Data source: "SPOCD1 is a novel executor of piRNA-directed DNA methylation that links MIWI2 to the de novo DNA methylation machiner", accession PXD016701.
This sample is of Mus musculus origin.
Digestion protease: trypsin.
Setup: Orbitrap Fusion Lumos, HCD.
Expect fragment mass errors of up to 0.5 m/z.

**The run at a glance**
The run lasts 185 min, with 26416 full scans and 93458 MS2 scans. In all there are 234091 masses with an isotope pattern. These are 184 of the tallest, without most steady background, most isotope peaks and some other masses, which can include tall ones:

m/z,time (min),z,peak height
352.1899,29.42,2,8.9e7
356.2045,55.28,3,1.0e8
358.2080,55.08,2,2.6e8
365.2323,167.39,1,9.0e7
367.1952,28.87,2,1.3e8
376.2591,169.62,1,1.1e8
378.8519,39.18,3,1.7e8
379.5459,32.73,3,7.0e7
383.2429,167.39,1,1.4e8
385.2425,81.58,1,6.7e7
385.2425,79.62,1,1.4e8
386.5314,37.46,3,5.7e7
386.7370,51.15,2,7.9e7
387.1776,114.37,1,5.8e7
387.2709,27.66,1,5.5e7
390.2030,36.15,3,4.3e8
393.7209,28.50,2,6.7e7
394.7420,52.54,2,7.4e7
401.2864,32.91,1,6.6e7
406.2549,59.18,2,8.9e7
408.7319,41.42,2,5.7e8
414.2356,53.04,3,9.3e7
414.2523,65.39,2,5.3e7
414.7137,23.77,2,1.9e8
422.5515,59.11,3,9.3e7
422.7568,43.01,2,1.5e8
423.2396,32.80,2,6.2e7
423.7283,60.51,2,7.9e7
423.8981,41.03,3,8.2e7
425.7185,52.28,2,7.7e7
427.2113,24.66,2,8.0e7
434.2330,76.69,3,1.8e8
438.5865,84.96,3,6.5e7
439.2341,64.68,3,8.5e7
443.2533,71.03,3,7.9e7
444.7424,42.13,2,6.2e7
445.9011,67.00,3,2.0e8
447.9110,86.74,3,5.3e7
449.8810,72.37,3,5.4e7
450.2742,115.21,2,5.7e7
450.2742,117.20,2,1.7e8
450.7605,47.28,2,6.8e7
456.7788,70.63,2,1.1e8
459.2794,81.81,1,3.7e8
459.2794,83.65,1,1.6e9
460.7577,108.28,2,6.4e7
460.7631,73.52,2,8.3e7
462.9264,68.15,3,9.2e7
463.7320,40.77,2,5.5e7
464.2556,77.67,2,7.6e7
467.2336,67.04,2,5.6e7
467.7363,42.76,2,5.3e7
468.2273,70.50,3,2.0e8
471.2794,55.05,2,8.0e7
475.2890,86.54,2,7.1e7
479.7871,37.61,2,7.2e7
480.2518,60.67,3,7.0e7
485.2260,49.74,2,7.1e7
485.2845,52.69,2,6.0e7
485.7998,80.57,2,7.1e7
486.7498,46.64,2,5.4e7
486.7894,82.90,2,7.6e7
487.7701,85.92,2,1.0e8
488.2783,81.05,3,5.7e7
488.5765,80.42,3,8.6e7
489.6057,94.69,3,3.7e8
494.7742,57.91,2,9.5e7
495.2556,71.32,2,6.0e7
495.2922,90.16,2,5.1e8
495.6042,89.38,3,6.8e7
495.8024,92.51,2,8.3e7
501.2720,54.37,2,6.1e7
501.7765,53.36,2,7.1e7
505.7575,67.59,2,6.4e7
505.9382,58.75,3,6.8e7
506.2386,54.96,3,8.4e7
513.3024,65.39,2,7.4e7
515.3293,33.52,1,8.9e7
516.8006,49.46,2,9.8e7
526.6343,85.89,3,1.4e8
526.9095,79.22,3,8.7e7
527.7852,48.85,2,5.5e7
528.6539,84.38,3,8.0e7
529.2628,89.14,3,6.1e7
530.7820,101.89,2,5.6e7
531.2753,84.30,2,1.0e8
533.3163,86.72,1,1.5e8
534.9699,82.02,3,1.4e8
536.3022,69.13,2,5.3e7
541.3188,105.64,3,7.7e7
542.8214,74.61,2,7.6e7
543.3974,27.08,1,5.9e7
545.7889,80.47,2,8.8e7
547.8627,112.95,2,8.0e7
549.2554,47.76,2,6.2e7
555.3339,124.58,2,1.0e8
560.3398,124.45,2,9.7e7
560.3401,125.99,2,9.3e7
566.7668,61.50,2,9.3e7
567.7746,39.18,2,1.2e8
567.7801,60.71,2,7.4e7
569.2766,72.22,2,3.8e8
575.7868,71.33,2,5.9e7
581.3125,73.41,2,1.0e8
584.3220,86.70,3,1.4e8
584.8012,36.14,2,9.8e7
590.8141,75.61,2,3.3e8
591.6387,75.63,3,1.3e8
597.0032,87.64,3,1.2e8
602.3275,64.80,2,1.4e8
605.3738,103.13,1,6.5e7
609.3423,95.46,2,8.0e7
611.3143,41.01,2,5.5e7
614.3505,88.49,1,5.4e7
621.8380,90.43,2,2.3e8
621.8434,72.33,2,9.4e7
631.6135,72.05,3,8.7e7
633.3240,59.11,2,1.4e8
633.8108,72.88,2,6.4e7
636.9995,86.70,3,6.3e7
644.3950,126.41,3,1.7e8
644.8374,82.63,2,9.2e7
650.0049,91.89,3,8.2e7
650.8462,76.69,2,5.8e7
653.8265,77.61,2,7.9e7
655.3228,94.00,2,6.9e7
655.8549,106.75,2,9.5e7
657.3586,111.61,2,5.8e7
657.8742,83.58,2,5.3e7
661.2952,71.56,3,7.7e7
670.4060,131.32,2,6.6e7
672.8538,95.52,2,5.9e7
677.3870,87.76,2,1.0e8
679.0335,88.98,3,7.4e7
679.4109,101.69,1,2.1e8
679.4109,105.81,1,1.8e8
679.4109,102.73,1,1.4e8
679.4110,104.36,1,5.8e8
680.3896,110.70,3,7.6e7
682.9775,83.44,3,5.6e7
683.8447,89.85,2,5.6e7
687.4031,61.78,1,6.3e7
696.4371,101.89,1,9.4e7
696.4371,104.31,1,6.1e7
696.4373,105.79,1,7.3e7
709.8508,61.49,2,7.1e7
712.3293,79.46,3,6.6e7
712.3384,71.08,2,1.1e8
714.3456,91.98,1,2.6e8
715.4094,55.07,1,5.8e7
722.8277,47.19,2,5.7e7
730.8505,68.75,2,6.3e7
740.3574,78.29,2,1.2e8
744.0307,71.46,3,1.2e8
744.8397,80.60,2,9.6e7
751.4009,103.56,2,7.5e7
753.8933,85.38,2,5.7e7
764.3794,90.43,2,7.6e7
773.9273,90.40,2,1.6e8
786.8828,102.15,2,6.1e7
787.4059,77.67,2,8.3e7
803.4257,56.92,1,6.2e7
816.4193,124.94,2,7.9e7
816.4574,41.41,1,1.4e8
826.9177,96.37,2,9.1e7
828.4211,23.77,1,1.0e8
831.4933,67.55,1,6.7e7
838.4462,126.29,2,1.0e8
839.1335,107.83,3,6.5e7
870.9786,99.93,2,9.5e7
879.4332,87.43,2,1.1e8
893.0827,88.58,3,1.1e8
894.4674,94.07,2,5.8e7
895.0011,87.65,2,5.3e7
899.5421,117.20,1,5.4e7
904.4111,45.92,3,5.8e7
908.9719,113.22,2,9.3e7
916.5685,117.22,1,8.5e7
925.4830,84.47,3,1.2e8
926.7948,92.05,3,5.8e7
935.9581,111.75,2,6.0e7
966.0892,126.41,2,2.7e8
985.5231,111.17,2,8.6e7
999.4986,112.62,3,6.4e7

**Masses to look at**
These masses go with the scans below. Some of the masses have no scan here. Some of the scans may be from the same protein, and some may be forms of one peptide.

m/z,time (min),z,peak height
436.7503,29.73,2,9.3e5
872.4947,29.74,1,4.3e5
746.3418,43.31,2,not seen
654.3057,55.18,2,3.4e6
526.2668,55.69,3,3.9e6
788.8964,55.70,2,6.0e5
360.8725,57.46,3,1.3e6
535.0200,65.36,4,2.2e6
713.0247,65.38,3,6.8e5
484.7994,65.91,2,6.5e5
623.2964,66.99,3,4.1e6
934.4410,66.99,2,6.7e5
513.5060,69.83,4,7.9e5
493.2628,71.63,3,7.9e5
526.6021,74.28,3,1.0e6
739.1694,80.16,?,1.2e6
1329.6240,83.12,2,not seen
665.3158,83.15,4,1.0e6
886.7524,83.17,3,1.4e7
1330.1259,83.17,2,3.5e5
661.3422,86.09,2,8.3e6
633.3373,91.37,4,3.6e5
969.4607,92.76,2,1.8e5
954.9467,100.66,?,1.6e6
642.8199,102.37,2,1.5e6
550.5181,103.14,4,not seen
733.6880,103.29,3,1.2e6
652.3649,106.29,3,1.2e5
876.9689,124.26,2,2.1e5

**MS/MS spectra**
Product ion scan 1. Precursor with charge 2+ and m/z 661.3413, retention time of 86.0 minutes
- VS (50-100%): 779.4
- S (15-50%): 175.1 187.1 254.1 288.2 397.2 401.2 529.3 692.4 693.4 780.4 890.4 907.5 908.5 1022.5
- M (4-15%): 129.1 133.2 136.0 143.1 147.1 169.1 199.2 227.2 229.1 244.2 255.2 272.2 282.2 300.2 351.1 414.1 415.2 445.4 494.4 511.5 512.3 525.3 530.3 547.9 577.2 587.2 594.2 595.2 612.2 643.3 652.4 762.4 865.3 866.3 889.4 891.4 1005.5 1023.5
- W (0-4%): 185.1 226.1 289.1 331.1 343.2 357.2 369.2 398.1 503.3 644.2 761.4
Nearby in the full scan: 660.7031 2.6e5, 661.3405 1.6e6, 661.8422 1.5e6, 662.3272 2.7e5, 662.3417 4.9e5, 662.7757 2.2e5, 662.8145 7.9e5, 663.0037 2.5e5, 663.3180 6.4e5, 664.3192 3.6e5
Sequence: EGIDQSYQLLR [0.99]
Protein: F-box only protein 21 (Fbxo21, Q8VDH1)
Ion assignments: immonium Y at 136.0, b2-H2O at 169.1, y1 at 175.1, b2 at 187.1, a3 at 272.2, b3-H2O at 282.2, y2 at 288.2, b3 at 300.2, b4-H2O at 397.2, y3 at 401.2, b4 at 415.2, y7-H2O²⁺ at 445.4, b5-H2O at 525.3, y4 at 529.3, y4 iso1 at 530.3, b6-H2O at 612.2, prec-H2O²⁺ at 652.4, y5 at 692.4, y5 iso1 at 693.4, y6-H2O at 761.4, y6-NH3 at 762.4, y6 at 779.4, y6 iso1 at 780.4, y7-H2O at 889.4, y7-NH3 at 890.4, y7-NH3 iso1 at 891.4, y7 at 907.5, y7 iso1 at 908.5, y8-NH3 at 1005.5, y8 at 1022.5, y8 iso1 at 1023.5

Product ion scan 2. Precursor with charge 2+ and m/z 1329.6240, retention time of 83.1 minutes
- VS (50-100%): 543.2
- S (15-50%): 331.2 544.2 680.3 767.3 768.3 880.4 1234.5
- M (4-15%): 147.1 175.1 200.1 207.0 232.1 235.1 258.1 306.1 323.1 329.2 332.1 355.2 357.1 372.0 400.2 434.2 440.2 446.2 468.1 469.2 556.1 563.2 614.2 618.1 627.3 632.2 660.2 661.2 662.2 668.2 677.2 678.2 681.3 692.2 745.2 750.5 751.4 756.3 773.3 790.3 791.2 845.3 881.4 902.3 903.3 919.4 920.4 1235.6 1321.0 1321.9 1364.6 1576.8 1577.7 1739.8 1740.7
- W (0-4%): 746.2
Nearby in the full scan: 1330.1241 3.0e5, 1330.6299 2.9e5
Sequence: YAAQENLEYNVEPQEISHPDVGR [0.99]
Protein: F-box only protein 21 (Fbxo21, Q8VDH1)
Ion assignments: y1 at 175.1, a2 at 207.0, y2 at 232.1, b2 at 235.1, b3 at 306.1, y3 at 331.2, b4 at 434.2, y4 at 446.2, y5 at 543.2, y5 iso1 at 544.2, b5 at 563.2, b6-NH3 at 660.2, b6-NH3 iso1 at 661.2, y6-H2O at 662.2, b6 at 677.2, b6 iso1 at 678.2, y6 at 680.3, y6 iso1 at 681.3, y7 at 767.3, y7 iso1 at 768.3, b7-NH3 at 773.3, b7 at 790.3, b7 iso1 at 791.2, y8 at 880.4, y8 iso1 at 881.4, b8-NH3 at 902.3, b8-NH3 iso1 at 903.3, b8 at 919.4, b8 iso1 at 920.4, y11 at 1234.5, y11 iso1 at 1235.6, y14 at 1576.8, y14 iso1 at 1577.7, y15 at 1739.8, y15 iso1 at 1740.7

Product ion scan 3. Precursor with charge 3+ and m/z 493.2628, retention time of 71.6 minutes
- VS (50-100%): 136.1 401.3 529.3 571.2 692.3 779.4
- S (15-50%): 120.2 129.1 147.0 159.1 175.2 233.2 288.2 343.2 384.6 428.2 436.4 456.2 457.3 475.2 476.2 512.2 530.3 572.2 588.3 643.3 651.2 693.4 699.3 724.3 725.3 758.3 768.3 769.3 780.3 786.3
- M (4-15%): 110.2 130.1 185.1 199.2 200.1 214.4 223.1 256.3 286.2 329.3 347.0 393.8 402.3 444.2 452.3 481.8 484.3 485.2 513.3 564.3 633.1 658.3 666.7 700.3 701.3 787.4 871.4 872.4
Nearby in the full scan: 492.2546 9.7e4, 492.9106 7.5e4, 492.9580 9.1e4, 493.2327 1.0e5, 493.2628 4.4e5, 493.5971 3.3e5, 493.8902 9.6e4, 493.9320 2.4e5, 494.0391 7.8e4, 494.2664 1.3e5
Against scan 1, this peptide measures about 156.10 Da heavier. Shared peaks include scan 1's y1, y2, y3, y4, y5 and y6. Moved by the same mass: that scan's b2 to 343.2 (b3 here), b3 to 456.2 (b4 here), b4 to 571.2 (b5 here).
Sequence: REGIDQSYQLLR [0.99]
Protein: F-box only protein 21 (Fbxo21, Q8VDH1)
Ion assignments: a1 at 129.1, immonium Y at 136.1, y1 at 175.2, b2 or b5²⁺ at 286.2, y2 at 288.2, b3 at 343.2, b7²⁺ at 393.8, y3 at 401.3, y3 iso1 at 402.3, a4 at 428.2, b4 at 456.2, b4 iso1 at 457.3, b8²⁺ at 475.2, y4-NH3 or y8²⁺ at 512.2, y4 at 529.3, y4 iso1 at 530.3, b5 at 571.2, b5 iso1 at 572.2, y5 at 692.3, y5 iso1 at 693.4, b6 at 699.3, b6 iso1 at 700.3, b7-H2O at 768.3, b7-H2O iso1 at 769.3, y6 at 779.4, y6 iso1 at 780.3, b7 at 786.3, b7 iso1 at 787.4

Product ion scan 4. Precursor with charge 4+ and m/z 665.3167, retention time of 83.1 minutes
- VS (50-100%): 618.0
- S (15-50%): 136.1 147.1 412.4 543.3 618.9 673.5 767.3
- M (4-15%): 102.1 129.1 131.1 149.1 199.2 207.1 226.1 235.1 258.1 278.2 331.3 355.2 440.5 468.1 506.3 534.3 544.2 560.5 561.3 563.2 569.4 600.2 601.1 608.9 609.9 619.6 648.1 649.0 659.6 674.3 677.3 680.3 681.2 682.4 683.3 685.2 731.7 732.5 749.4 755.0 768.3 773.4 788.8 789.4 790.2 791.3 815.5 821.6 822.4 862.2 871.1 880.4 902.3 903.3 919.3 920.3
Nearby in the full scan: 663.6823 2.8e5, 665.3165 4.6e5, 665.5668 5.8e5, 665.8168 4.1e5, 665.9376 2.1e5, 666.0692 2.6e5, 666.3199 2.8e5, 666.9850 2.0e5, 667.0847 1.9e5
Same neutral mass as scan 2, at another charge and at about the same time. Shared peaks include that scan's b6, b7, b8, y3, y5, y6, y7 and y8.
Sequence: YAAQENLEYNVEPQEISHPDVGR [0.99]
Protein: F-box only protein 21 (Fbxo21, Q8VDH1)
Ion assignments: immonium Y at 136.1, b2 at 235.1, a3 at 278.2, y3 at 331.3, y11³⁺ at 412.4, y5 at 543.3, y5 iso1 at 544.2, b5 at 563.2, y10²⁺ at 569.4, y11²⁺ at 618.0, y12-H2O²⁺ at 673.5, b6 at 677.3, y6 at 680.3, y12²⁺ at 682.4, y7-H2O at 749.4, y7 at 767.3, y7 iso1 at 768.3, b7-NH3 at 773.4, y14²⁺ at 788.8, b7 at 790.2, b7 iso1 at 791.3, y8 at 880.4, b8-NH3 at 902.3, b8-NH3 iso1 at 903.3, b8 at 919.3, b8 iso1 at 920.3

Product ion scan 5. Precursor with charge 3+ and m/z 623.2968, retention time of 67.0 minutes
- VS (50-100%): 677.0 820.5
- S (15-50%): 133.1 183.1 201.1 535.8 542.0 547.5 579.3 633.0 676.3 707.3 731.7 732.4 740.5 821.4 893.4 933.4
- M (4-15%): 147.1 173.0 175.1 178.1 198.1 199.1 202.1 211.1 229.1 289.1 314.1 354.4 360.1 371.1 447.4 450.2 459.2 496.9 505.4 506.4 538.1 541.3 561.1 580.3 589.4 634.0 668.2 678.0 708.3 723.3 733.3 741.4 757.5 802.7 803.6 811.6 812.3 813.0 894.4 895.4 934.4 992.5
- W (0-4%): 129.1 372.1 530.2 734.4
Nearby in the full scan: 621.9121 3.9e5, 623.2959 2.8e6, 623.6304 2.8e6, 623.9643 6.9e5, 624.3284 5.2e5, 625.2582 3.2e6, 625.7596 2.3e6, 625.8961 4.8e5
Sequence: EVC(cam)QSSGQVWKEQFR [0.99]
Protein: F-box only protein 21 (Fbxo21, Q8VDH1)
Ion assignments: y1 at 175.1, a2 at 201.1, b2-H2O at 211.1, b2 at 229.1, y5²⁺ at 354.4, b3-H2O at 371.1, b3-H2O iso1 at 372.1, y6²⁺ at 447.4, y3 at 450.2, y7²⁺ at 496.9, y13³⁺ at 547.5, y4 at 579.3, y4 iso1 at 580.3, y9²⁺ at 589.4, y10²⁺ at 633.0, y11²⁺ at 676.3, y5 at 707.3, y5 iso1 at 708.3, y12²⁺ at 740.5, y13²⁺ at 820.5, y6 at 893.4, y6 iso1 at 894.4, y7 at 992.5

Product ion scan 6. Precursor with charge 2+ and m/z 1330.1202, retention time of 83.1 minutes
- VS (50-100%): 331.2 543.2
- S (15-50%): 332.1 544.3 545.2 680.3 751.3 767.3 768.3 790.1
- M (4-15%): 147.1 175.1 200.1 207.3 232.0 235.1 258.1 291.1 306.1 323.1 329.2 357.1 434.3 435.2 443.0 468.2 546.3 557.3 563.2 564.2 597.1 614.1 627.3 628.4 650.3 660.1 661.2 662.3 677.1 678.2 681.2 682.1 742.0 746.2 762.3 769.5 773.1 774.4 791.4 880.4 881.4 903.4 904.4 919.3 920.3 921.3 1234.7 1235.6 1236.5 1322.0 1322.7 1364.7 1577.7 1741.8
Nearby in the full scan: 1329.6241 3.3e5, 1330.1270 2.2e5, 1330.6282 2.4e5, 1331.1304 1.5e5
Relative to scan 4, the neutral mass is about 0.99 Da heavier. Shared peaks include that scan's b2, b5, y3, y5, y6, y7 and y8.
Sequence: YAAQEN(deam)LEYNVEPQEISHPDVGR [0.55] or YAAQ(deam)ENLEYNVEPQEISHPDVGR [0.10] or YAAQENLEYNVEPQ(deam)EISHPDVGR [0.10] or other [0.25]
Positional isomers that this scan does not fully resolve.
Protein: F-box only protein 21 (Fbxo21, Q8VDH1), if the peptide is right
Ion assignments (top candidate): y1 at 175.1, y2 at 232.0, b2 at 235.1, b3 at 306.1, y3 at 331.2, b4 at 434.3, y5 at 543.2, y5 iso1 at 544.3, b5 at 563.2, a6 at 650.3, b6-H2O at 660.1, b6 at 678.2, y6 at 680.3, y7 at 767.3, b7-NH3 at 774.4, b7 at 791.4, y8 at 880.4, b8-NH3 at 903.4, b8-NH3 iso1 at 904.4, b8 at 920.3, y11 at 1234.7, y11 iso1 at 1235.6

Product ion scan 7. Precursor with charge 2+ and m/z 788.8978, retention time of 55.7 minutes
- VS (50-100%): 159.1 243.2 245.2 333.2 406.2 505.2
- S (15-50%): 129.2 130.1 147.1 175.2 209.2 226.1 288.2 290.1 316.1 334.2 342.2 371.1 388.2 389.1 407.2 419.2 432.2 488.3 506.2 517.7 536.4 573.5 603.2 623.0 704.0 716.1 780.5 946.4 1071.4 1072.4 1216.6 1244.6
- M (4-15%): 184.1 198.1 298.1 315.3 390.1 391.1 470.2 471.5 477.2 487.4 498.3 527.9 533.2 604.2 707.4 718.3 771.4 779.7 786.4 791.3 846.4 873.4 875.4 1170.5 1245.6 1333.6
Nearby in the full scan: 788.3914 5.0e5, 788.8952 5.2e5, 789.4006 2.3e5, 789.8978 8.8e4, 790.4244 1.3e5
Sequence: LREVC(cam)QSSGQVWK [0.90]
Protein: F-box only protein 21 (Fbxo21, Q8VDH1)
Ion assignments: y1-H2O at 129.2, y1 at 147.1, immonium W at 159.1, y2-H2O at 315.3, y2-NH3 at 316.1, y2 at 333.2, a3 at 371.1, y3 at 432.2, a4 at 470.2, b4 at 498.3, b10²⁺ at 573.5, b11²⁺ at 623.0, prec-H2O²⁺ at 779.7, b6 at 786.4, y7 at 791.3, b7 at 873.4, b11 at 1244.6, b11 iso1 at 1245.6

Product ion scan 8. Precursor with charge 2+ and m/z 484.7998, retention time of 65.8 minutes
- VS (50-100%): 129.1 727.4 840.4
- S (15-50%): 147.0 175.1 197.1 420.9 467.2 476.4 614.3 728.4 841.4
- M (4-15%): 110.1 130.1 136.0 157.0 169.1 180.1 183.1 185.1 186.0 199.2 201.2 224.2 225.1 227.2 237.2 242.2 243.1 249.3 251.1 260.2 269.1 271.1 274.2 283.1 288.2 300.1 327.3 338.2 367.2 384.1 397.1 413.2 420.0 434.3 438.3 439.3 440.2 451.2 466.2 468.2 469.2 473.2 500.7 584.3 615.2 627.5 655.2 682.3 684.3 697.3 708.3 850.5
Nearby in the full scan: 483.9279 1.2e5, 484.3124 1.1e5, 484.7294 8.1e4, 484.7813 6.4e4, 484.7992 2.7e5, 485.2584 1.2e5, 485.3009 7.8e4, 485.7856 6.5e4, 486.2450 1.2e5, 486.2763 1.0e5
Sequence: KILYYLR [0.99]
Protein: F-box only protein 21 (Fbxo21, Q8VDH1)
Ion assignments: immonium Y at 136.0, y1-H2O at 157.0, y1 at 175.1, b2-H2O at 224.2, b2-NH3 at 225.1, b2 at 242.2, y2-NH3 at 271.1, y2 at 288.2, a3 at 327.3, b3-NH3 at 338.2, y6²⁺ at 420.9, y3-NH3 at 434.3, y3 at 451.2, y4 at 614.3, y4 iso1 at 615.2, y5 at 727.4, y5 iso1 at 728.4, y6 at 840.4, y6 iso1 at 841.4

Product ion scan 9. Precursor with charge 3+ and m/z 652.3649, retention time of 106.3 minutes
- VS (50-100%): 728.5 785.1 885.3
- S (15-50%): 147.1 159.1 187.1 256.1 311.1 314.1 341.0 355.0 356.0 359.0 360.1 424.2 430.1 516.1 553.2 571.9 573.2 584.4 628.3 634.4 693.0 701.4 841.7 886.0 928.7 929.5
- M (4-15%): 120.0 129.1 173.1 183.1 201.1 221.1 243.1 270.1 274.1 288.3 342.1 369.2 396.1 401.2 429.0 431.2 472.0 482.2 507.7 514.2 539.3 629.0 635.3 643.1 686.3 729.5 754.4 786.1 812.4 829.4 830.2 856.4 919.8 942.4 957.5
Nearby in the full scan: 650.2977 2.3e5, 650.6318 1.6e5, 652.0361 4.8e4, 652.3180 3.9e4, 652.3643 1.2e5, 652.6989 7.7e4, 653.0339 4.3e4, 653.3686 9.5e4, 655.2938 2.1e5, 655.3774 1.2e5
Sequence: VSSLLAELEAIQKGPGSQK [0.99]
Protein: Transcription termination factor 2 (Ttf2, Q5NC05)
Ion assignments: y1 at 147.1, a2 at 159.1, b2 at 187.1, b3-H2O at 256.1, b3 at 274.1, b4-H2O at 369.2, y4-H2O at 401.2, y9²⁺ or b9²⁺ at 472.0, b5-H2O at 482.2, y10²⁺ or b10²⁺ at 507.7, y5 at 516.1, y11²⁺ at 571.9, y6 at 573.2, y12²⁺ or b12²⁺ at 628.3, y13²⁺ at 693.0, y7 at 701.4, y14²⁺ at 728.5, y15²⁺ at 785.1, y8-NH3 at 812.4, y8 at 829.4, y8 iso1 at 830.2, y16²⁺ at 841.7, y17²⁺ at 885.3, y18²⁺ at 928.7, y9 or b9 at 942.4

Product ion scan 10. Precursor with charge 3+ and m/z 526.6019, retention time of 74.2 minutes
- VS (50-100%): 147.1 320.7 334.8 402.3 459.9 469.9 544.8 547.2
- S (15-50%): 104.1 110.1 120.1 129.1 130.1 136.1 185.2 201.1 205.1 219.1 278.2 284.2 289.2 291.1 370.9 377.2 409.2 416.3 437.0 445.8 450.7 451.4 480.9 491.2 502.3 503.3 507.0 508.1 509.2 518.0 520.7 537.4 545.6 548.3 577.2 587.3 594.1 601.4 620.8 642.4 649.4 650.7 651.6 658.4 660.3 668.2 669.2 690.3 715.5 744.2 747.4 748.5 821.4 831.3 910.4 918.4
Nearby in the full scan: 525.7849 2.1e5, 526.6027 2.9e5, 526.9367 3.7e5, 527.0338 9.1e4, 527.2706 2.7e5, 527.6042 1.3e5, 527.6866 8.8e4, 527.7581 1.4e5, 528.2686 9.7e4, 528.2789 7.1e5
Sequence: HRDVC(cam)YSIGLVMK [0.99]
Protein: F-box only protein 21 (Fbxo21, Q8VDH1)
Ion assignments: immonium M at 104.1, immonium H at 110.1, y1-H2O at 129.1, immonium Y at 136.1, y1 at 147.1, b3²⁺ at 205.1, y2 at 278.2, b5²⁺ at 334.8, y3 at 377.2, b3 at 409.2, b6²⁺ at 416.3, b7²⁺ at 459.9, b4-NH3 at 491.2, b4 at 508.1, prec-H2O³⁺ at 520.7, b9²⁺ at 544.8, y5 at 547.2, y5 iso1 at 548.3, b10²⁺ at 601.4, b11²⁺ at 650.7, y6 at 660.3, b5 at 668.2, b5 iso1 at 669.2, y7 at 747.4, y7 iso1 at 748.5, b6 at 831.3, y8 at 910.4, b7 at 918.4

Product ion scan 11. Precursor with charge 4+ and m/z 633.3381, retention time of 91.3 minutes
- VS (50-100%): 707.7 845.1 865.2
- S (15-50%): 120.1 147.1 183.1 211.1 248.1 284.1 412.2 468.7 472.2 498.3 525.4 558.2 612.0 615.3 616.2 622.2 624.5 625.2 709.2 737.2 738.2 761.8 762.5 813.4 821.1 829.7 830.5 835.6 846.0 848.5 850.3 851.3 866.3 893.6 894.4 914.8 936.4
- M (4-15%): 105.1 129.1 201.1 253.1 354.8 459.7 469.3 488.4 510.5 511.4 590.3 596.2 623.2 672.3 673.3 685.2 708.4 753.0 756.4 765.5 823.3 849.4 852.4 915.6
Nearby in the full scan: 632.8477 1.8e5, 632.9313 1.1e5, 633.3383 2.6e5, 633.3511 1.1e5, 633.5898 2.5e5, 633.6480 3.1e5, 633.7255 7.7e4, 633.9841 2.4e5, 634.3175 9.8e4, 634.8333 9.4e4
Sequence: SC(cam)PGETAVAEDPAGLKVPLLLHQK [0.99]
Protein: Transcription termination factor 2 (Ttf2, Q5NC05)
Ion assignments: y1 at 147.1, b2 at 248.1, y3 at 412.2, y4 at 525.4, b7-H2O at 685.2, y13²⁺ at 707.7, y15²⁺ at 829.7, y7 at 848.5, y7 iso1 at 849.4, y16²⁺ at 865.2, y17²⁺ at 914.8

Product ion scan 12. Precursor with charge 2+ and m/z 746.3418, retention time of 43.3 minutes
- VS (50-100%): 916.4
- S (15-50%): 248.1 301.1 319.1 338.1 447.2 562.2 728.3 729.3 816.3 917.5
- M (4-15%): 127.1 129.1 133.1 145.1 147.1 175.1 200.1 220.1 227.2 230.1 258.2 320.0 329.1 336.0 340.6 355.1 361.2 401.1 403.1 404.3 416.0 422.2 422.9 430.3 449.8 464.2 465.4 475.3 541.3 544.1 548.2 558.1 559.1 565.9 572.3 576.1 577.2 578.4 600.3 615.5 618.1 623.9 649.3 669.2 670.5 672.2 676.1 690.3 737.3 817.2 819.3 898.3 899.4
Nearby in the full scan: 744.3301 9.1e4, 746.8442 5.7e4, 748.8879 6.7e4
Sequence: C(cam)SAQEPEQSNITK [0.99]
Protein: Transcription termination factor 2 (Ttf2, Q5NC05)
Ion assignments: y1-H2O at 129.1, a1 at 133.1, y1 at 147.1, a2 at 220.1, y2-H2O or b2-H2O at 230.1, y2 at 248.1, b3-H2O at 301.1, b3 at 319.1, y3 at 361.2, b4 at 447.2, y4 at 475.3, a5 at 548.2, b5-H2O at 558.1, b5-NH3 at 559.1, y5 at 562.2, b5 at 576.1, y6 at 690.3, prec-H2O²⁺ at 737.3, y7 at 819.3, y8-NH3 at 899.4, y8 at 916.4, y8 iso1 at 917.5

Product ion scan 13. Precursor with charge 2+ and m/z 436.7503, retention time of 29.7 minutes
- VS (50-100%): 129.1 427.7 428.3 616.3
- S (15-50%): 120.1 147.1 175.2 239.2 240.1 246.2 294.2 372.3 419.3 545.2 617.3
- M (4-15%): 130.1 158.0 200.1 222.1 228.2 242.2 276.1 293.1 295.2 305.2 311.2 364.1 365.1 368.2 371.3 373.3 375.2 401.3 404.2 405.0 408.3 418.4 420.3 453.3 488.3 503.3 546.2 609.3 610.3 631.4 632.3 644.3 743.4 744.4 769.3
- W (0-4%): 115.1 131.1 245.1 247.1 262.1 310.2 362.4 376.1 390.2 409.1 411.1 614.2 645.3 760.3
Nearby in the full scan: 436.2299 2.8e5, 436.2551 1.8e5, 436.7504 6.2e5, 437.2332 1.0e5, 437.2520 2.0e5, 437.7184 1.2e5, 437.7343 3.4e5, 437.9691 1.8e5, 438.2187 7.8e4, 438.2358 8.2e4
Sequence: QKAGLEAR [0.99]
Protein: F-box only protein 21 (Fbxo21, Q8VDH1)
Ion assignments: y1-NH3 at 158.0, y1 at 175.2, y2-H2O at 228.2, b2-H2O at 239.2, y2 at 246.2, b3-H2O at 310.2, b3-NH3 at 311.2, b4-NH3 at 368.2, y3 at 375.2, y3 iso1 at 376.1, prec-H2O²⁺ at 427.7, y4 at 488.3, y5 at 545.2, y5 iso1 at 546.2, b6-H2O at 609.3, y6 at 616.3, y6 iso1 at 617.3

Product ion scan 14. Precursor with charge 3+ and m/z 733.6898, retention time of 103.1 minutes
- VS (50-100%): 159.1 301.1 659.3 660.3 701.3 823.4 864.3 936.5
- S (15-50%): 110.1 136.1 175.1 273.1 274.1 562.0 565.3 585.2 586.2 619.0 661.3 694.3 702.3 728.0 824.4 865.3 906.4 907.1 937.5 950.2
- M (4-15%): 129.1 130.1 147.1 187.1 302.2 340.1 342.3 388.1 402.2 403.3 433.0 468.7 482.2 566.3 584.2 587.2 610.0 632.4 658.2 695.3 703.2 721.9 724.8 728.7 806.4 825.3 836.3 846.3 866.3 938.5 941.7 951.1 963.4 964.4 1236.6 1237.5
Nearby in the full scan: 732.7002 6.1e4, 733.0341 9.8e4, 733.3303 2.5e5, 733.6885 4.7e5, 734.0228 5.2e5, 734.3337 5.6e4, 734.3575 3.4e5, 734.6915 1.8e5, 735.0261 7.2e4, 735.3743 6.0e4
Sequence: HYSPTDYVNWLEEYKVR [0.99]
Protein: F-box only protein 21 (Fbxo21, Q8VDH1)
Ion assignments: immonium H at 110.1, immonium Y at 136.1, immonium W at 159.1, y1 at 175.1, a2 at 273.1, y2 at 274.1, b2 at 301.1, b6-H2O²⁺ at 342.3, b3 at 388.1, y3 at 402.2, y7²⁺ at 468.7, b8²⁺ at 482.2, y8²⁺ at 562.0, y4 at 565.3, y4 iso1 at 566.3, y9²⁺ at 619.0, b10²⁺ at 632.4, y5 at 694.3, y5 iso1 at 695.3, b6 at 701.3, b6 iso1 at 702.3, prec-H2O³⁺ at 728.0, y6-NH3 at 806.4, y6 at 823.4, y6 iso1 at 824.4, b7-H2O at 846.3, b7 at 864.3, b7 iso1 at 865.3, y14²⁺ at 906.4, y7 at 936.5, y7 iso1 at 937.5, y15²⁺ at 950.2, b8 or b15²⁺ at 963.4, y9 at 1236.6, y9 iso1 at 1237.5

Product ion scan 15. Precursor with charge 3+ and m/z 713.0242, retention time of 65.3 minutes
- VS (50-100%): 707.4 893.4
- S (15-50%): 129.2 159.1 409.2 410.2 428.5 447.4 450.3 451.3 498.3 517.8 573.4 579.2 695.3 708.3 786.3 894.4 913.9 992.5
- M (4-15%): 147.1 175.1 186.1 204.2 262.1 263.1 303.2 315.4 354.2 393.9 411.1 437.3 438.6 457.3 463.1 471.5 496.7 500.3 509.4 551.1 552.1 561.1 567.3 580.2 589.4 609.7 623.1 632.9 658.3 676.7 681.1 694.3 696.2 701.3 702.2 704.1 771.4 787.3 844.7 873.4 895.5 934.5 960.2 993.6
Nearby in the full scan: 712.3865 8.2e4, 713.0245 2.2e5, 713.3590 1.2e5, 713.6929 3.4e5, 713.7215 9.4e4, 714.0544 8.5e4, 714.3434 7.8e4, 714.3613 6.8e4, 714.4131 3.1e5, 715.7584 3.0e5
Compared with scan 5, the neutral mass is about 269.18 Da heavier. The peaks in common include that scan's y5, y5²⁺, y6, y6²⁺, y7, y7²⁺, y9²⁺ and y10²⁺. Moved by the same mass: that scan's b2 to 498.3 (b4 here).
Sequence: LREVC(cam)QSSGQVWKEQFR [0.99]
Protein: F-box only protein 21 (Fbxo21, Q8VDH1)
Ion assignments: immonium W at 159.1, y1 at 175.1, y5²⁺ at 354.2, b7²⁺ at 437.3, y6²⁺ at 447.4, y3 at 450.3, y7²⁺ at 496.7, b4 at 498.3, b9-H2O²⁺ at 500.3, b9²⁺ at 509.4, b10²⁺ at 573.4, y4 at 579.2, y4 iso1 at 580.2, y9²⁺ at 589.4, b11²⁺ at 623.1, y10²⁺ at 632.9, b5 at 658.3, y5 at 707.4, y5 iso1 at 708.3, b14²⁺ at 844.7, b7 at 873.4, y6 at 893.4, y6 iso1 at 894.4, y15²⁺ at 934.5, y7 at 992.5, y7 iso1 at 993.6

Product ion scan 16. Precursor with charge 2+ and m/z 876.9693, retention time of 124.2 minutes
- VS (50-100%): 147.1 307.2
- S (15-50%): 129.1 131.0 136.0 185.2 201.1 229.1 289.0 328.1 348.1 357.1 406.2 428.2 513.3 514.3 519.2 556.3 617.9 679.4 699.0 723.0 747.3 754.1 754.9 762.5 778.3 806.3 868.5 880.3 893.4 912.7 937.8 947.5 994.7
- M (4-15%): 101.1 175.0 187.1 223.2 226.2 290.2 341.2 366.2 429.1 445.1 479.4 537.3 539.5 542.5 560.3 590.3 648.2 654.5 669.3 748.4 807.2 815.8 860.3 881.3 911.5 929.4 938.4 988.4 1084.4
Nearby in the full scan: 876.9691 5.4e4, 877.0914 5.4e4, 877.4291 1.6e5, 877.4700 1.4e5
Sequence: DIQAQIHSIVELVC(cam)K [0.99]
Protein: F-box only protein 21 (Fbxo21, Q8VDH1)
Ion assignments: y1-H2O at 129.1, y1 at 147.1, a2 at 201.1, b2 at 229.1, y2-H2O at 289.0, y2 at 307.2, b3 at 357.1, y3 at 406.2, b4 at 428.2, b4 iso1 at 429.1, y4 at 519.2, b5 at 556.3, y5 at 648.2, b6 at 669.3, y12²⁺ at 699.0, y6 at 747.3, y6 iso1 at 748.4, b7 at 806.3, b8 at 893.4, y8 at 947.5, b9-H2O at 988.4, y9 at 1084.4

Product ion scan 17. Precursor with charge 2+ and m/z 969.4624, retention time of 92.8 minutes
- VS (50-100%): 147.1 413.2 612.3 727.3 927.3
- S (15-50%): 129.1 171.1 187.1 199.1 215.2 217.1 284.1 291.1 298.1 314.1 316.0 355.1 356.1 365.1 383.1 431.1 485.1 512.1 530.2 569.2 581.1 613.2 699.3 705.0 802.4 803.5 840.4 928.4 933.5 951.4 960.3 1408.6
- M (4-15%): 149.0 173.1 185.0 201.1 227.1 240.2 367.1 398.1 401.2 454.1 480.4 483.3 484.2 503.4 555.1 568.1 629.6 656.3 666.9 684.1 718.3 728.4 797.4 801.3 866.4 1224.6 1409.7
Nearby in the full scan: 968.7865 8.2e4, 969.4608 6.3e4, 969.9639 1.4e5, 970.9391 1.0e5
Sequence: VDVSEPSPTVSLN(deam)GTC(cam)FK [0.98]
Protein: Transcription termination factor 2 (Ttf2, Q5NC05)
Ion assignments: y1-H2O at 129.1, y1 at 147.1, a2 at 187.1, b2 at 215.2, b3 at 314.1, b4-H2O at 383.1, b4 at 401.2, y3 at 454.1, b5-H2O at 512.1, b5 at 530.2, y4 at 555.1, y5 at 612.3, y12²⁺ at 656.3, y13²⁺ at 705.0, y6 at 727.3, y6 iso1 at 728.4, y7 at 840.4, y8 at 927.3, y8 iso1 at 928.4, prec-H2O²⁺ at 960.3, y11 at 1224.6, y13 at 1408.6, y13 iso1 at 1409.7

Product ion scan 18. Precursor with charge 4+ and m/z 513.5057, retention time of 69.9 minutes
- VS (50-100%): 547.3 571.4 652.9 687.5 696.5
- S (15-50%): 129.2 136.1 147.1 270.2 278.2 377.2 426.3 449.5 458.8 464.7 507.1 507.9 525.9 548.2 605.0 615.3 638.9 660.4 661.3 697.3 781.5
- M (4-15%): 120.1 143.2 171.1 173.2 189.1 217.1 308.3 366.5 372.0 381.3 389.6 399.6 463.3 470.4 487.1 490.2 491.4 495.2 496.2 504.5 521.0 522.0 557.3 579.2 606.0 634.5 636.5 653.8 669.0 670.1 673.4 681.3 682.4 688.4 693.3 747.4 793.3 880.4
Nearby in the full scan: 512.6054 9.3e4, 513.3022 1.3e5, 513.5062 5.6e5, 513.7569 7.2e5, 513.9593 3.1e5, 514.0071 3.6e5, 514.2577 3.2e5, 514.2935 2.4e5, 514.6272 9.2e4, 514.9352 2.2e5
Against scan 10, this peptide measures about 473.21 Da heavier. Shared peaks include that scan's y1, y2, y3, y5, y6 and y7. Moved by the same mass, divided by the ion's charge: scan 10's b5²⁺ to 571.4 (b9²⁺ here), b6²⁺ to 652.9 (b10²⁺ here), b7²⁺ to 696.5 (b11²⁺ here), b9²⁺ to 781.5 (b13²⁺ here).
Sequence: SEEKHRDVC(cam)YSIGLVMK [0.99]
Protein: F-box only protein 21 (Fbxo21, Q8VDH1)
Ion assignments: y1-H2O at 129.2, immonium Y at 136.1, y1 at 147.1, a2 or y3²⁺ at 189.1, b2 at 217.1, y2 at 278.2, y3 at 377.2, b11³⁺ at 464.7, y4 at 490.2, b8²⁺ at 491.4, y5 at 547.3, y5 iso1 at 548.2, b9²⁺ at 571.4, y11-NH3²⁺ at 634.5, b10²⁺ at 652.9, y6 at 660.4, y6 iso1 at 661.3, b11-H2O²⁺ at 687.5, b11²⁺ at 696.5, y7 at 747.4, b13²⁺ at 781.5

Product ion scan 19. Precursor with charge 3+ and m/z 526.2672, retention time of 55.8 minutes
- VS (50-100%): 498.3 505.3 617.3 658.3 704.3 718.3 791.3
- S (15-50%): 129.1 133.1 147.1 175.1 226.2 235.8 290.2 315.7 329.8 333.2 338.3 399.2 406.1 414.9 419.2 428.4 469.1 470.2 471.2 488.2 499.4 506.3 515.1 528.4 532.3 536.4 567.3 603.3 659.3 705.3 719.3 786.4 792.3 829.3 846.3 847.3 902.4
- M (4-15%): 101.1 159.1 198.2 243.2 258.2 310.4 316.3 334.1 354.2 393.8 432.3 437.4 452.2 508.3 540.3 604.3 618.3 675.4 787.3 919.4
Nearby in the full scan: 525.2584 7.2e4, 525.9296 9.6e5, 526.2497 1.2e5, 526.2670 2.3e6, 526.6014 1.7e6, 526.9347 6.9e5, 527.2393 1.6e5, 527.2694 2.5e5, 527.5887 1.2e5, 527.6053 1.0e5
Same neutral mass as scan 7, at another charge and at about the same time. Recurring here: scan 7's b4, b6, y1, y2, y3 and y7.
Sequence: LREVC(cam)QSSGQVWK [0.99]
Protein: F-box only protein 21 (Fbxo21, Q8VDH1)
Ion assignments: y1-H2O at 129.1, y1 at 147.1, immonium W at 159.1, b5²⁺ at 329.8, y2 at 333.2, b6²⁺ at 393.8, b3 at 399.2, y3 at 432.3, b7²⁺ at 437.4, b4 at 498.3, b4 iso1 at 499.4, y9²⁺ at 540.3, y5 at 617.3, y5 iso1 at 618.3, b5 at 658.3, b5 iso1 at 659.3, y6 at 704.3, y6 iso1 at 705.3, b6 at 786.4, b6 iso1 at 787.3, y7 at 791.3, y7 iso1 at 792.3, y8-NH3 at 902.4, y8 at 919.4

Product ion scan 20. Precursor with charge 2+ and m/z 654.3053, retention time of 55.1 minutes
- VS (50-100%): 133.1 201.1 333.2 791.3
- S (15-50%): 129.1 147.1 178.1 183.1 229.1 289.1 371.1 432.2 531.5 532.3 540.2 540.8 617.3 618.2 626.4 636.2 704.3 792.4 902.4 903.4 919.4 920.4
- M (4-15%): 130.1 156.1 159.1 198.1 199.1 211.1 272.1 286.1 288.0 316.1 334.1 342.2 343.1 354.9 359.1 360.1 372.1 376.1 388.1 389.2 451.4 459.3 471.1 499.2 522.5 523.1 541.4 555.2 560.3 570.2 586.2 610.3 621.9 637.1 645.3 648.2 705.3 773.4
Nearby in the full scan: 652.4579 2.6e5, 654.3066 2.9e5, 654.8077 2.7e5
Relative to scan 19, this peptide measures about 269.18 Da lighter. Recurring here: scan 19's y1, y2, y3, y5, y6, y7 and y8. Moved by the same mass: that scan's b4 to 229.1 (b2 here), b5 to 389.2 (b3 here).
Sequence: EVC(cam)QSSGQVWK [0.99]
Protein: F-box only protein 21 (Fbxo21, Q8VDH1)
Ion assignments: y1-H2O at 129.1, y1 at 147.1, immonium W at 159.1, a2 at 201.1, b2-H2O at 211.1, b2 at 229.1, y2-NH3 at 316.1, y2 at 333.2, b3-H2O at 371.1, b3-H2O iso1 at 372.1, b3 at 389.2, y3 at 432.2, b4-H2O at 499.2, y4 at 560.3, b5-H2O at 586.2, y5 at 617.3, y5 iso1 at 618.2, prec-H2O²⁺ at 645.3, y6 at 704.3, y6 iso1 at 705.3, y7 at 791.3, y7 iso1 at 792.4, y8-NH3 at 902.4, y8-NH3 iso1 at 903.4, y8 at 919.4, y8 iso1 at 920.4

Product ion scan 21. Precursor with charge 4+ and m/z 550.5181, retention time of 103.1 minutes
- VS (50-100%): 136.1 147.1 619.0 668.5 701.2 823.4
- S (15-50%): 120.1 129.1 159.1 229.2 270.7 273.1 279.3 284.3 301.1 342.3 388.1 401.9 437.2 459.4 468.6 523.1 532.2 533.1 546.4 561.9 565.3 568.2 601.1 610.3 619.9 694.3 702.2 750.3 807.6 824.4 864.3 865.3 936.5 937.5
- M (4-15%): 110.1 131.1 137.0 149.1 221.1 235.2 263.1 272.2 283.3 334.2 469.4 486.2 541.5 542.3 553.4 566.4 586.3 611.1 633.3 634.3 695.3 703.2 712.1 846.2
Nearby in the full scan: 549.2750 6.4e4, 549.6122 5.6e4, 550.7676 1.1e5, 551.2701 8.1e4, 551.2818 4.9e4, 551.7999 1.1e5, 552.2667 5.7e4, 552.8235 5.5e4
Same neutral mass as scan 14, at another charge and at about the same time. The peaks in common include that scan's b6, b7, y4, y5, y6, y7, y8²⁺ and y9²⁺.
Sequence: HYSPTDYVNWLEEYKVR [0.99]
Protein: F-box only protein 21 (Fbxo21, Q8VDH1)
Ion assignments: immonium Y at 136.1, immonium W at 159.1, a2 at 273.1, y4²⁺ at 283.3, b2 at 301.1, b3 at 388.1, y8²⁺ at 561.9, y4 at 565.3, b5-H2O at 568.2, b5 at 586.3, y9²⁺ at 619.0, y10²⁺ at 668.5, y5 at 694.3, y5 iso1 at 695.3, b6 at 701.2, b6 iso1 at 702.2, y12²⁺ at 807.6, y6 at 823.4, y6 iso1 at 824.4, b7-H2O at 846.2, b7 at 864.3, b7 iso1 at 865.3, y7 at 936.5, y7 iso1 at 937.5

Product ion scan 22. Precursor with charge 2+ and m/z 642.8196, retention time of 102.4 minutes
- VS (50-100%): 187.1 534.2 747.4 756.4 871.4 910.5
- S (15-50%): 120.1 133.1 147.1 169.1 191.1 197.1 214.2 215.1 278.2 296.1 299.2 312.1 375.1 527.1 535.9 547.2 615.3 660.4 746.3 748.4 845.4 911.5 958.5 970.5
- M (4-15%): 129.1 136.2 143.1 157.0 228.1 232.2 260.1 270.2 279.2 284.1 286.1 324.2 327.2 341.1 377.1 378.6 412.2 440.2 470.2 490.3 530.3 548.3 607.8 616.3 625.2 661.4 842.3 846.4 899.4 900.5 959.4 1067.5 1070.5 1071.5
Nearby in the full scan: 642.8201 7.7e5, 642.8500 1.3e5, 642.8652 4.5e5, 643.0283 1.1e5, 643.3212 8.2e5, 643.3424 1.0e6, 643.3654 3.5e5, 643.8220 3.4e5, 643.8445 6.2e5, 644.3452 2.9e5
Relative to scan 10, the neutral mass is about 293.16 Da lighter. The peaks in common include scan 10's y1, y2, y3, y5, y6, y7 and y8. Shifted by that mass: scan 10's b4 to 215.1 (b2 here), b5 to 375.1 (b3 here), b7 to 625.2 (b5 here).
Sequence: DVC(cam)YSIGLVMK [0.99]
Protein: F-box only protein 21 (Fbxo21, Q8VDH1)
Ion assignments: y1-H2O at 129.1, immonium Y at 136.2, y1 at 147.1, a2 at 187.1, b2-H2O at 197.1, b2 at 215.1, y2-H2O at 260.1, y2 at 278.2, b3 at 375.1, y3 at 377.1, y4 at 490.3, y5-NH3 at 530.3, y9²⁺ at 535.9, y5 at 547.2, y5 iso1 at 548.3, b5 at 625.2, y6 at 660.4, y6 iso1 at 661.4, y7 at 747.4, y7 iso1 at 748.4, y8 at 910.5, y8 iso1 at 911.5, y9 at 1070.5, y9 iso1 at 1071.5

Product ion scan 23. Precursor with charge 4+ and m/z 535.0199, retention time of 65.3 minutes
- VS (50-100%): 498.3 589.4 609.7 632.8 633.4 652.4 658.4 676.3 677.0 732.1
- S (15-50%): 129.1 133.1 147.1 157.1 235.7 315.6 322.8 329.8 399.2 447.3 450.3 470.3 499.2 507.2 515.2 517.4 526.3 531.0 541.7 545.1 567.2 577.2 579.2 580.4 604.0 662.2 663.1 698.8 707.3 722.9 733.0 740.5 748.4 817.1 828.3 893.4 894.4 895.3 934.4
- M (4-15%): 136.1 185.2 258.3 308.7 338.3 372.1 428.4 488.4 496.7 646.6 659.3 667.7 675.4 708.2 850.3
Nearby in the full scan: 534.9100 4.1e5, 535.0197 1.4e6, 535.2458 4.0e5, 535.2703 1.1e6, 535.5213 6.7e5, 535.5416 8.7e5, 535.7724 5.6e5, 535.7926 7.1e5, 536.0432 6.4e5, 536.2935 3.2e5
Same neutral mass as scan 15, at another charge and at about the same time. Recurring here: that scan's y3, y4, y5, y6, y6²⁺, y9²⁺, y10²⁺ and y15²⁺.
Sequence: LREVC(cam)QSSGQVWKEQFR [0.99]
Protein: F-box only protein 21 (Fbxo21, Q8VDH1)
Ion assignments: y1-H2O at 157.1, b5²⁺ at 329.8, b3 at 399.2, y6²⁺ at 447.3, y3 at 450.3, a4 at 470.3, b4 at 498.3, b4 iso1 at 499.2, y4 at 579.2, y9²⁺ at 589.4, y10²⁺ at 632.8, b5 at 658.4, b5 iso1 at 659.3, y11²⁺ at 676.3, y5 at 707.3, y5 iso1 at 708.2, y12²⁺ at 740.5, y6 at 893.4, y6 iso1 at 894.4, y15²⁺ at 934.4

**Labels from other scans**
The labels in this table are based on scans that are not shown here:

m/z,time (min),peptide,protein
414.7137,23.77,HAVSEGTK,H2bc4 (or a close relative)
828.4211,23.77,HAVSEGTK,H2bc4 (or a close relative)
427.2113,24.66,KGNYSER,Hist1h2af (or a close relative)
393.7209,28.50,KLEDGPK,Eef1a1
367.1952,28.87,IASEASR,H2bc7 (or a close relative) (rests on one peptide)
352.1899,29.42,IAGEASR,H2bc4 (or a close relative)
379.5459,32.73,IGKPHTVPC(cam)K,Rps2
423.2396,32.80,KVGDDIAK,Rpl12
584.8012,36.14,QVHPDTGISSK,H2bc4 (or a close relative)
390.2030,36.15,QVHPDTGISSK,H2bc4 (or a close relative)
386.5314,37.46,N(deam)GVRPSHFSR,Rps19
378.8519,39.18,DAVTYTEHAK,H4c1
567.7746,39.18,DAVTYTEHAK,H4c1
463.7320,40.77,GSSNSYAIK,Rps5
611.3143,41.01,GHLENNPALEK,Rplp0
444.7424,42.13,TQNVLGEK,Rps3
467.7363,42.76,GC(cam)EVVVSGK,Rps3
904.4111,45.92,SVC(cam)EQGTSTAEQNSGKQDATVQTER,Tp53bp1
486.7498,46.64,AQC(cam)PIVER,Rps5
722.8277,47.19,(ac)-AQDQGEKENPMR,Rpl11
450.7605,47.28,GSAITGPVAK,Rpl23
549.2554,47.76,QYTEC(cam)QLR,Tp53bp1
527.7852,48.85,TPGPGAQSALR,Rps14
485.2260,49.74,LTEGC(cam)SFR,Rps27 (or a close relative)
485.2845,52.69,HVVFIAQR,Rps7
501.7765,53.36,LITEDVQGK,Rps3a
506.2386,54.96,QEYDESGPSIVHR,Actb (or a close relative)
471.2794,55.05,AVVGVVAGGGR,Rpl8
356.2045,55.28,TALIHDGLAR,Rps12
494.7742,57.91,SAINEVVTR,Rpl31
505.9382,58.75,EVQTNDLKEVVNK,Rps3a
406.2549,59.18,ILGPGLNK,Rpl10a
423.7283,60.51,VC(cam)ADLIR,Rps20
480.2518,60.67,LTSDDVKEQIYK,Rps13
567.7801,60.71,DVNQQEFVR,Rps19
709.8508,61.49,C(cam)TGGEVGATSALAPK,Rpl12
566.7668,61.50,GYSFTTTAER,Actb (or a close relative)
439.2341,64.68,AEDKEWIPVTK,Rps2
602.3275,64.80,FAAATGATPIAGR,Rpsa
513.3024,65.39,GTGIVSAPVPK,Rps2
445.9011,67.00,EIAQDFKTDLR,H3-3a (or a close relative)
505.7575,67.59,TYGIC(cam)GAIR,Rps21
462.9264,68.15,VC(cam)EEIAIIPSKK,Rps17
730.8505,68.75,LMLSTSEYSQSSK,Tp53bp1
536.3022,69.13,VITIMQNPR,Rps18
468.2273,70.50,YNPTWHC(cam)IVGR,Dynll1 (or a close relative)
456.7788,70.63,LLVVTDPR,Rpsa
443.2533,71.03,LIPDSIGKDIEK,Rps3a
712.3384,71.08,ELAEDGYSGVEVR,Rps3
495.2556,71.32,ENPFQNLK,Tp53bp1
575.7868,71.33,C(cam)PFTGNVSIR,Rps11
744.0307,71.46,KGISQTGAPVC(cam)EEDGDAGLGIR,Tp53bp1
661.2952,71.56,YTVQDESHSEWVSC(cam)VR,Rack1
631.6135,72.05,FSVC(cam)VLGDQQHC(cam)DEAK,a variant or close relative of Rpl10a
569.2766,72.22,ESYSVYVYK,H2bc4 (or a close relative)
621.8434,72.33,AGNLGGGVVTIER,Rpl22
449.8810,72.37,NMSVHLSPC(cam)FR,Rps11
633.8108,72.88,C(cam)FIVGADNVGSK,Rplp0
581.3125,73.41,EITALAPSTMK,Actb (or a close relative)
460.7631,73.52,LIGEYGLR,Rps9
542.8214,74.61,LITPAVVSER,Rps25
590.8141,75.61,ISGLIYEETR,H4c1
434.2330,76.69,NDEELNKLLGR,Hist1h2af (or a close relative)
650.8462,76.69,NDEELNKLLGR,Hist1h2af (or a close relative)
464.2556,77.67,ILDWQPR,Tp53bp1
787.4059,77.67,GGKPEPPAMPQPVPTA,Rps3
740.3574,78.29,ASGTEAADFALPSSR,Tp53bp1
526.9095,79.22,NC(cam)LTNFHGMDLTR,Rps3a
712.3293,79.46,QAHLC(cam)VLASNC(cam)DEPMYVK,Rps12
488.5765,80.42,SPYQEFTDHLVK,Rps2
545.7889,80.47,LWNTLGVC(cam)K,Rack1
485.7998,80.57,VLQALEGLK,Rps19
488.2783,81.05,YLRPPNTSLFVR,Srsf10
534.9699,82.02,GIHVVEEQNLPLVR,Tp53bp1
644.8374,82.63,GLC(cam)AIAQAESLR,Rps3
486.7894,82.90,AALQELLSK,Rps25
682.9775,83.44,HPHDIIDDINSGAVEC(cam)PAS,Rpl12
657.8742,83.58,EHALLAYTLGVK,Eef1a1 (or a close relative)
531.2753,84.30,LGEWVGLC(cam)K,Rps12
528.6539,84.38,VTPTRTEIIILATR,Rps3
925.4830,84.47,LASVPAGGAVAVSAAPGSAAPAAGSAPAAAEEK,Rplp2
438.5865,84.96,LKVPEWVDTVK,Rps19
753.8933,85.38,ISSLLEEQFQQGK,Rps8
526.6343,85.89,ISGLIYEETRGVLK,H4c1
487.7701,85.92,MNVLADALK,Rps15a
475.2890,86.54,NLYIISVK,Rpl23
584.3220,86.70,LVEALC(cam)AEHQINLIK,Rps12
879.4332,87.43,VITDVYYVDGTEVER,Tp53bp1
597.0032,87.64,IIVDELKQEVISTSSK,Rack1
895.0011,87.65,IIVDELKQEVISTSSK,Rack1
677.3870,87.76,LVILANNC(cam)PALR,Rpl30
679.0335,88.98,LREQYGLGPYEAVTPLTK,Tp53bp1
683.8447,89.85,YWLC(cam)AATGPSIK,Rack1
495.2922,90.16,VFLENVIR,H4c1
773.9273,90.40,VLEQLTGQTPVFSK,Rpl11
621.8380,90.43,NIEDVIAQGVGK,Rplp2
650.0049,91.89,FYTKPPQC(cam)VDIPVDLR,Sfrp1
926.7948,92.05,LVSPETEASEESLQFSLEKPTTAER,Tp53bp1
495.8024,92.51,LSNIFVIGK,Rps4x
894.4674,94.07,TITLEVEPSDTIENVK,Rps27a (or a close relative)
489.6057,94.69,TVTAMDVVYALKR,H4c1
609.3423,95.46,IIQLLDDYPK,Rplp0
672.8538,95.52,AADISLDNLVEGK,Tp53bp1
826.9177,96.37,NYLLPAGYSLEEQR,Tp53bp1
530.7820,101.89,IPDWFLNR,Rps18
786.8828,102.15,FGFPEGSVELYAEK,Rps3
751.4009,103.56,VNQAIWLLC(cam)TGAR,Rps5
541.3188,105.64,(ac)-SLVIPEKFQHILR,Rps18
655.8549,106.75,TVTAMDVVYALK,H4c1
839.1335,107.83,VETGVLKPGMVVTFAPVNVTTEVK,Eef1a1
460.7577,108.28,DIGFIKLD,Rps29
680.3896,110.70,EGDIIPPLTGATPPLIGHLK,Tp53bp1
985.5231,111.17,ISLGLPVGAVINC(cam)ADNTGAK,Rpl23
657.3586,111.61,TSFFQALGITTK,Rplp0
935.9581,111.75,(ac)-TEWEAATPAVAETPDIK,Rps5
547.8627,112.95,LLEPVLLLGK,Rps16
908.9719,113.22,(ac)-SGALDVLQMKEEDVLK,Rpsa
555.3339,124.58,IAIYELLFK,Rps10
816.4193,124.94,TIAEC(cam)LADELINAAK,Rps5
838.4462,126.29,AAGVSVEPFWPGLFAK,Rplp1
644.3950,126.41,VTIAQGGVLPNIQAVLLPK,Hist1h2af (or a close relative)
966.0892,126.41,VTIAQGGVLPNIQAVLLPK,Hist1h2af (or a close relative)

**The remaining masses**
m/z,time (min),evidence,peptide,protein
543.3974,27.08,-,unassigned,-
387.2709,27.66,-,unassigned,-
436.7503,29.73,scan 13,QKAGLEAR,Fbxo21
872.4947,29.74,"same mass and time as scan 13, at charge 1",QKAGLEAR,Fbxo21
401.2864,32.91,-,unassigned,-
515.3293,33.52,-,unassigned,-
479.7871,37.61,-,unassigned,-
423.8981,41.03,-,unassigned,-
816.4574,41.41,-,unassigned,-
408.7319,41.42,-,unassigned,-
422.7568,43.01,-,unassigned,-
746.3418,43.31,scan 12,C(cam)SAQEPEQSNITK,Ttf2
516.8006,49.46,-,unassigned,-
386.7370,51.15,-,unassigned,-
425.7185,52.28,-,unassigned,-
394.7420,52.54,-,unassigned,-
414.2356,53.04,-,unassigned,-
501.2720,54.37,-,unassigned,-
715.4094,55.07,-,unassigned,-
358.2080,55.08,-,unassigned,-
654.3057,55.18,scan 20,EVC(cam)QSSGQVWK,Fbxo21
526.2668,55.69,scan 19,LREVC(cam)QSSGQVWK,Fbxo21
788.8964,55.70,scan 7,LREVC(cam)QSSGQVWK,Fbxo21
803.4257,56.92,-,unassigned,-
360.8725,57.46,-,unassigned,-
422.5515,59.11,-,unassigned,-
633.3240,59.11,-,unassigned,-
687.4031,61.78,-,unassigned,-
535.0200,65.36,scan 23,LREVC(cam)QSSGQVWKEQFR,Fbxo21
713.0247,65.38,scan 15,LREVC(cam)QSSGQVWKEQFR,Fbxo21
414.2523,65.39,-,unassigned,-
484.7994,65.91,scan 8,KILYYLR,Fbxo21
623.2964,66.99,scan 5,EVC(cam)QSSGQVWKEQFR,Fbxo21
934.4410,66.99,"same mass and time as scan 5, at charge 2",EVC(cam)QSSGQVWKEQFR,Fbxo21
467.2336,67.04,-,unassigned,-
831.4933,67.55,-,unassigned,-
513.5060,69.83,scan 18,SEEKHRDVC(cam)YSIGLVMK,Fbxo21
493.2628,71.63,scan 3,REGIDQSYQLLR,Fbxo21
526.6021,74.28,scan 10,HRDVC(cam)YSIGLVMK,Fbxo21
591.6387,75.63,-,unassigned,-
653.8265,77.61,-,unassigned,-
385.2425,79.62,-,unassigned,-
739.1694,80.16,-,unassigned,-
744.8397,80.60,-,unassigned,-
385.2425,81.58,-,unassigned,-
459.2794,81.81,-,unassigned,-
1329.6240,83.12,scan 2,YAAQENLEYNVEPQEISHPDVGR,Fbxo21
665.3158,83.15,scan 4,YAAQENLEYNVEPQEISHPDVGR,Fbxo21
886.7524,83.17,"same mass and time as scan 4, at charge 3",YAAQENLEYNVEPQEISHPDVGR,Fbxo21
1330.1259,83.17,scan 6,YAAQEN(deam)LEYNVEPQEISHPDVGR (uncertain),"Fbxo21, if the peptide is right"
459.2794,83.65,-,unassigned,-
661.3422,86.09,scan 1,EGIDQSYQLLR,Fbxo21
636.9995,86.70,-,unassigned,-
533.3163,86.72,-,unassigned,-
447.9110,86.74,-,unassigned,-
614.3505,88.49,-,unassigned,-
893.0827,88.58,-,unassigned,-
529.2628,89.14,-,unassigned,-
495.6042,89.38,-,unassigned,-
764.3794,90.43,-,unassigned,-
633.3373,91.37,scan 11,SC(cam)PGETAVAEDPAGLKVPLLLHQK,Ttf2
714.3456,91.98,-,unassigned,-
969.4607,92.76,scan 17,VDVSEPSPTVSLN(deam)GTC(cam)FK,Ttf2
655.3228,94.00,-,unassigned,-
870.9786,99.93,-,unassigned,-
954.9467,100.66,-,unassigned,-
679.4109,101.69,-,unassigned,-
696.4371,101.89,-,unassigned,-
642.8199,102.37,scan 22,DVC(cam)YSIGLVMK,Fbxo21
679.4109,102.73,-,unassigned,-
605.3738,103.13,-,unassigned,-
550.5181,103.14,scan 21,HYSPTDYVNWLEEYKVR,Fbxo21
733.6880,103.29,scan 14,HYSPTDYVNWLEEYKVR,Fbxo21
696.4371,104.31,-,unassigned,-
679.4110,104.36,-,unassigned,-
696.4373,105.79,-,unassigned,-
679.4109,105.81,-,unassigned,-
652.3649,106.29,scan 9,VSSLLAELEAIQKGPGSQK,Ttf2
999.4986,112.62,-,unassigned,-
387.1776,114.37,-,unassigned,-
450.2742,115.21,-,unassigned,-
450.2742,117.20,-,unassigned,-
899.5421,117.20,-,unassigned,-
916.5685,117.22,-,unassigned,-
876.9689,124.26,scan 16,DIQAQIHSIVELVC(cam)K,Fbxo21
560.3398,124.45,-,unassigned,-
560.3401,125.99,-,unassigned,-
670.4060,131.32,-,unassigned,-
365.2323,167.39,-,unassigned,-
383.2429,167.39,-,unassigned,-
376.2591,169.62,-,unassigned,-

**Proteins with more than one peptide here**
- Scans 1, 2, 3, 4, 5, 7, 8, 10, 13, 14, 15, 16, 18, 19, 20, 21, 22 and 23: 14 peptides of F-box only protein 21 (Fbxo21, Q8VDH1). These scans cover residues 62-78, 87-111, 168-174, 216-230, 398-409, 494-510 and 562-584 of its 627 residues. Scan 6 may belong here too.
- Scans 9, 11, 12 and 17: 4 peptides of Transcription termination factor 2 (Ttf2, Q5NC05). These scans cover residues 445-457, 528-551, 939-956 and 969-987 of its 1138 residues.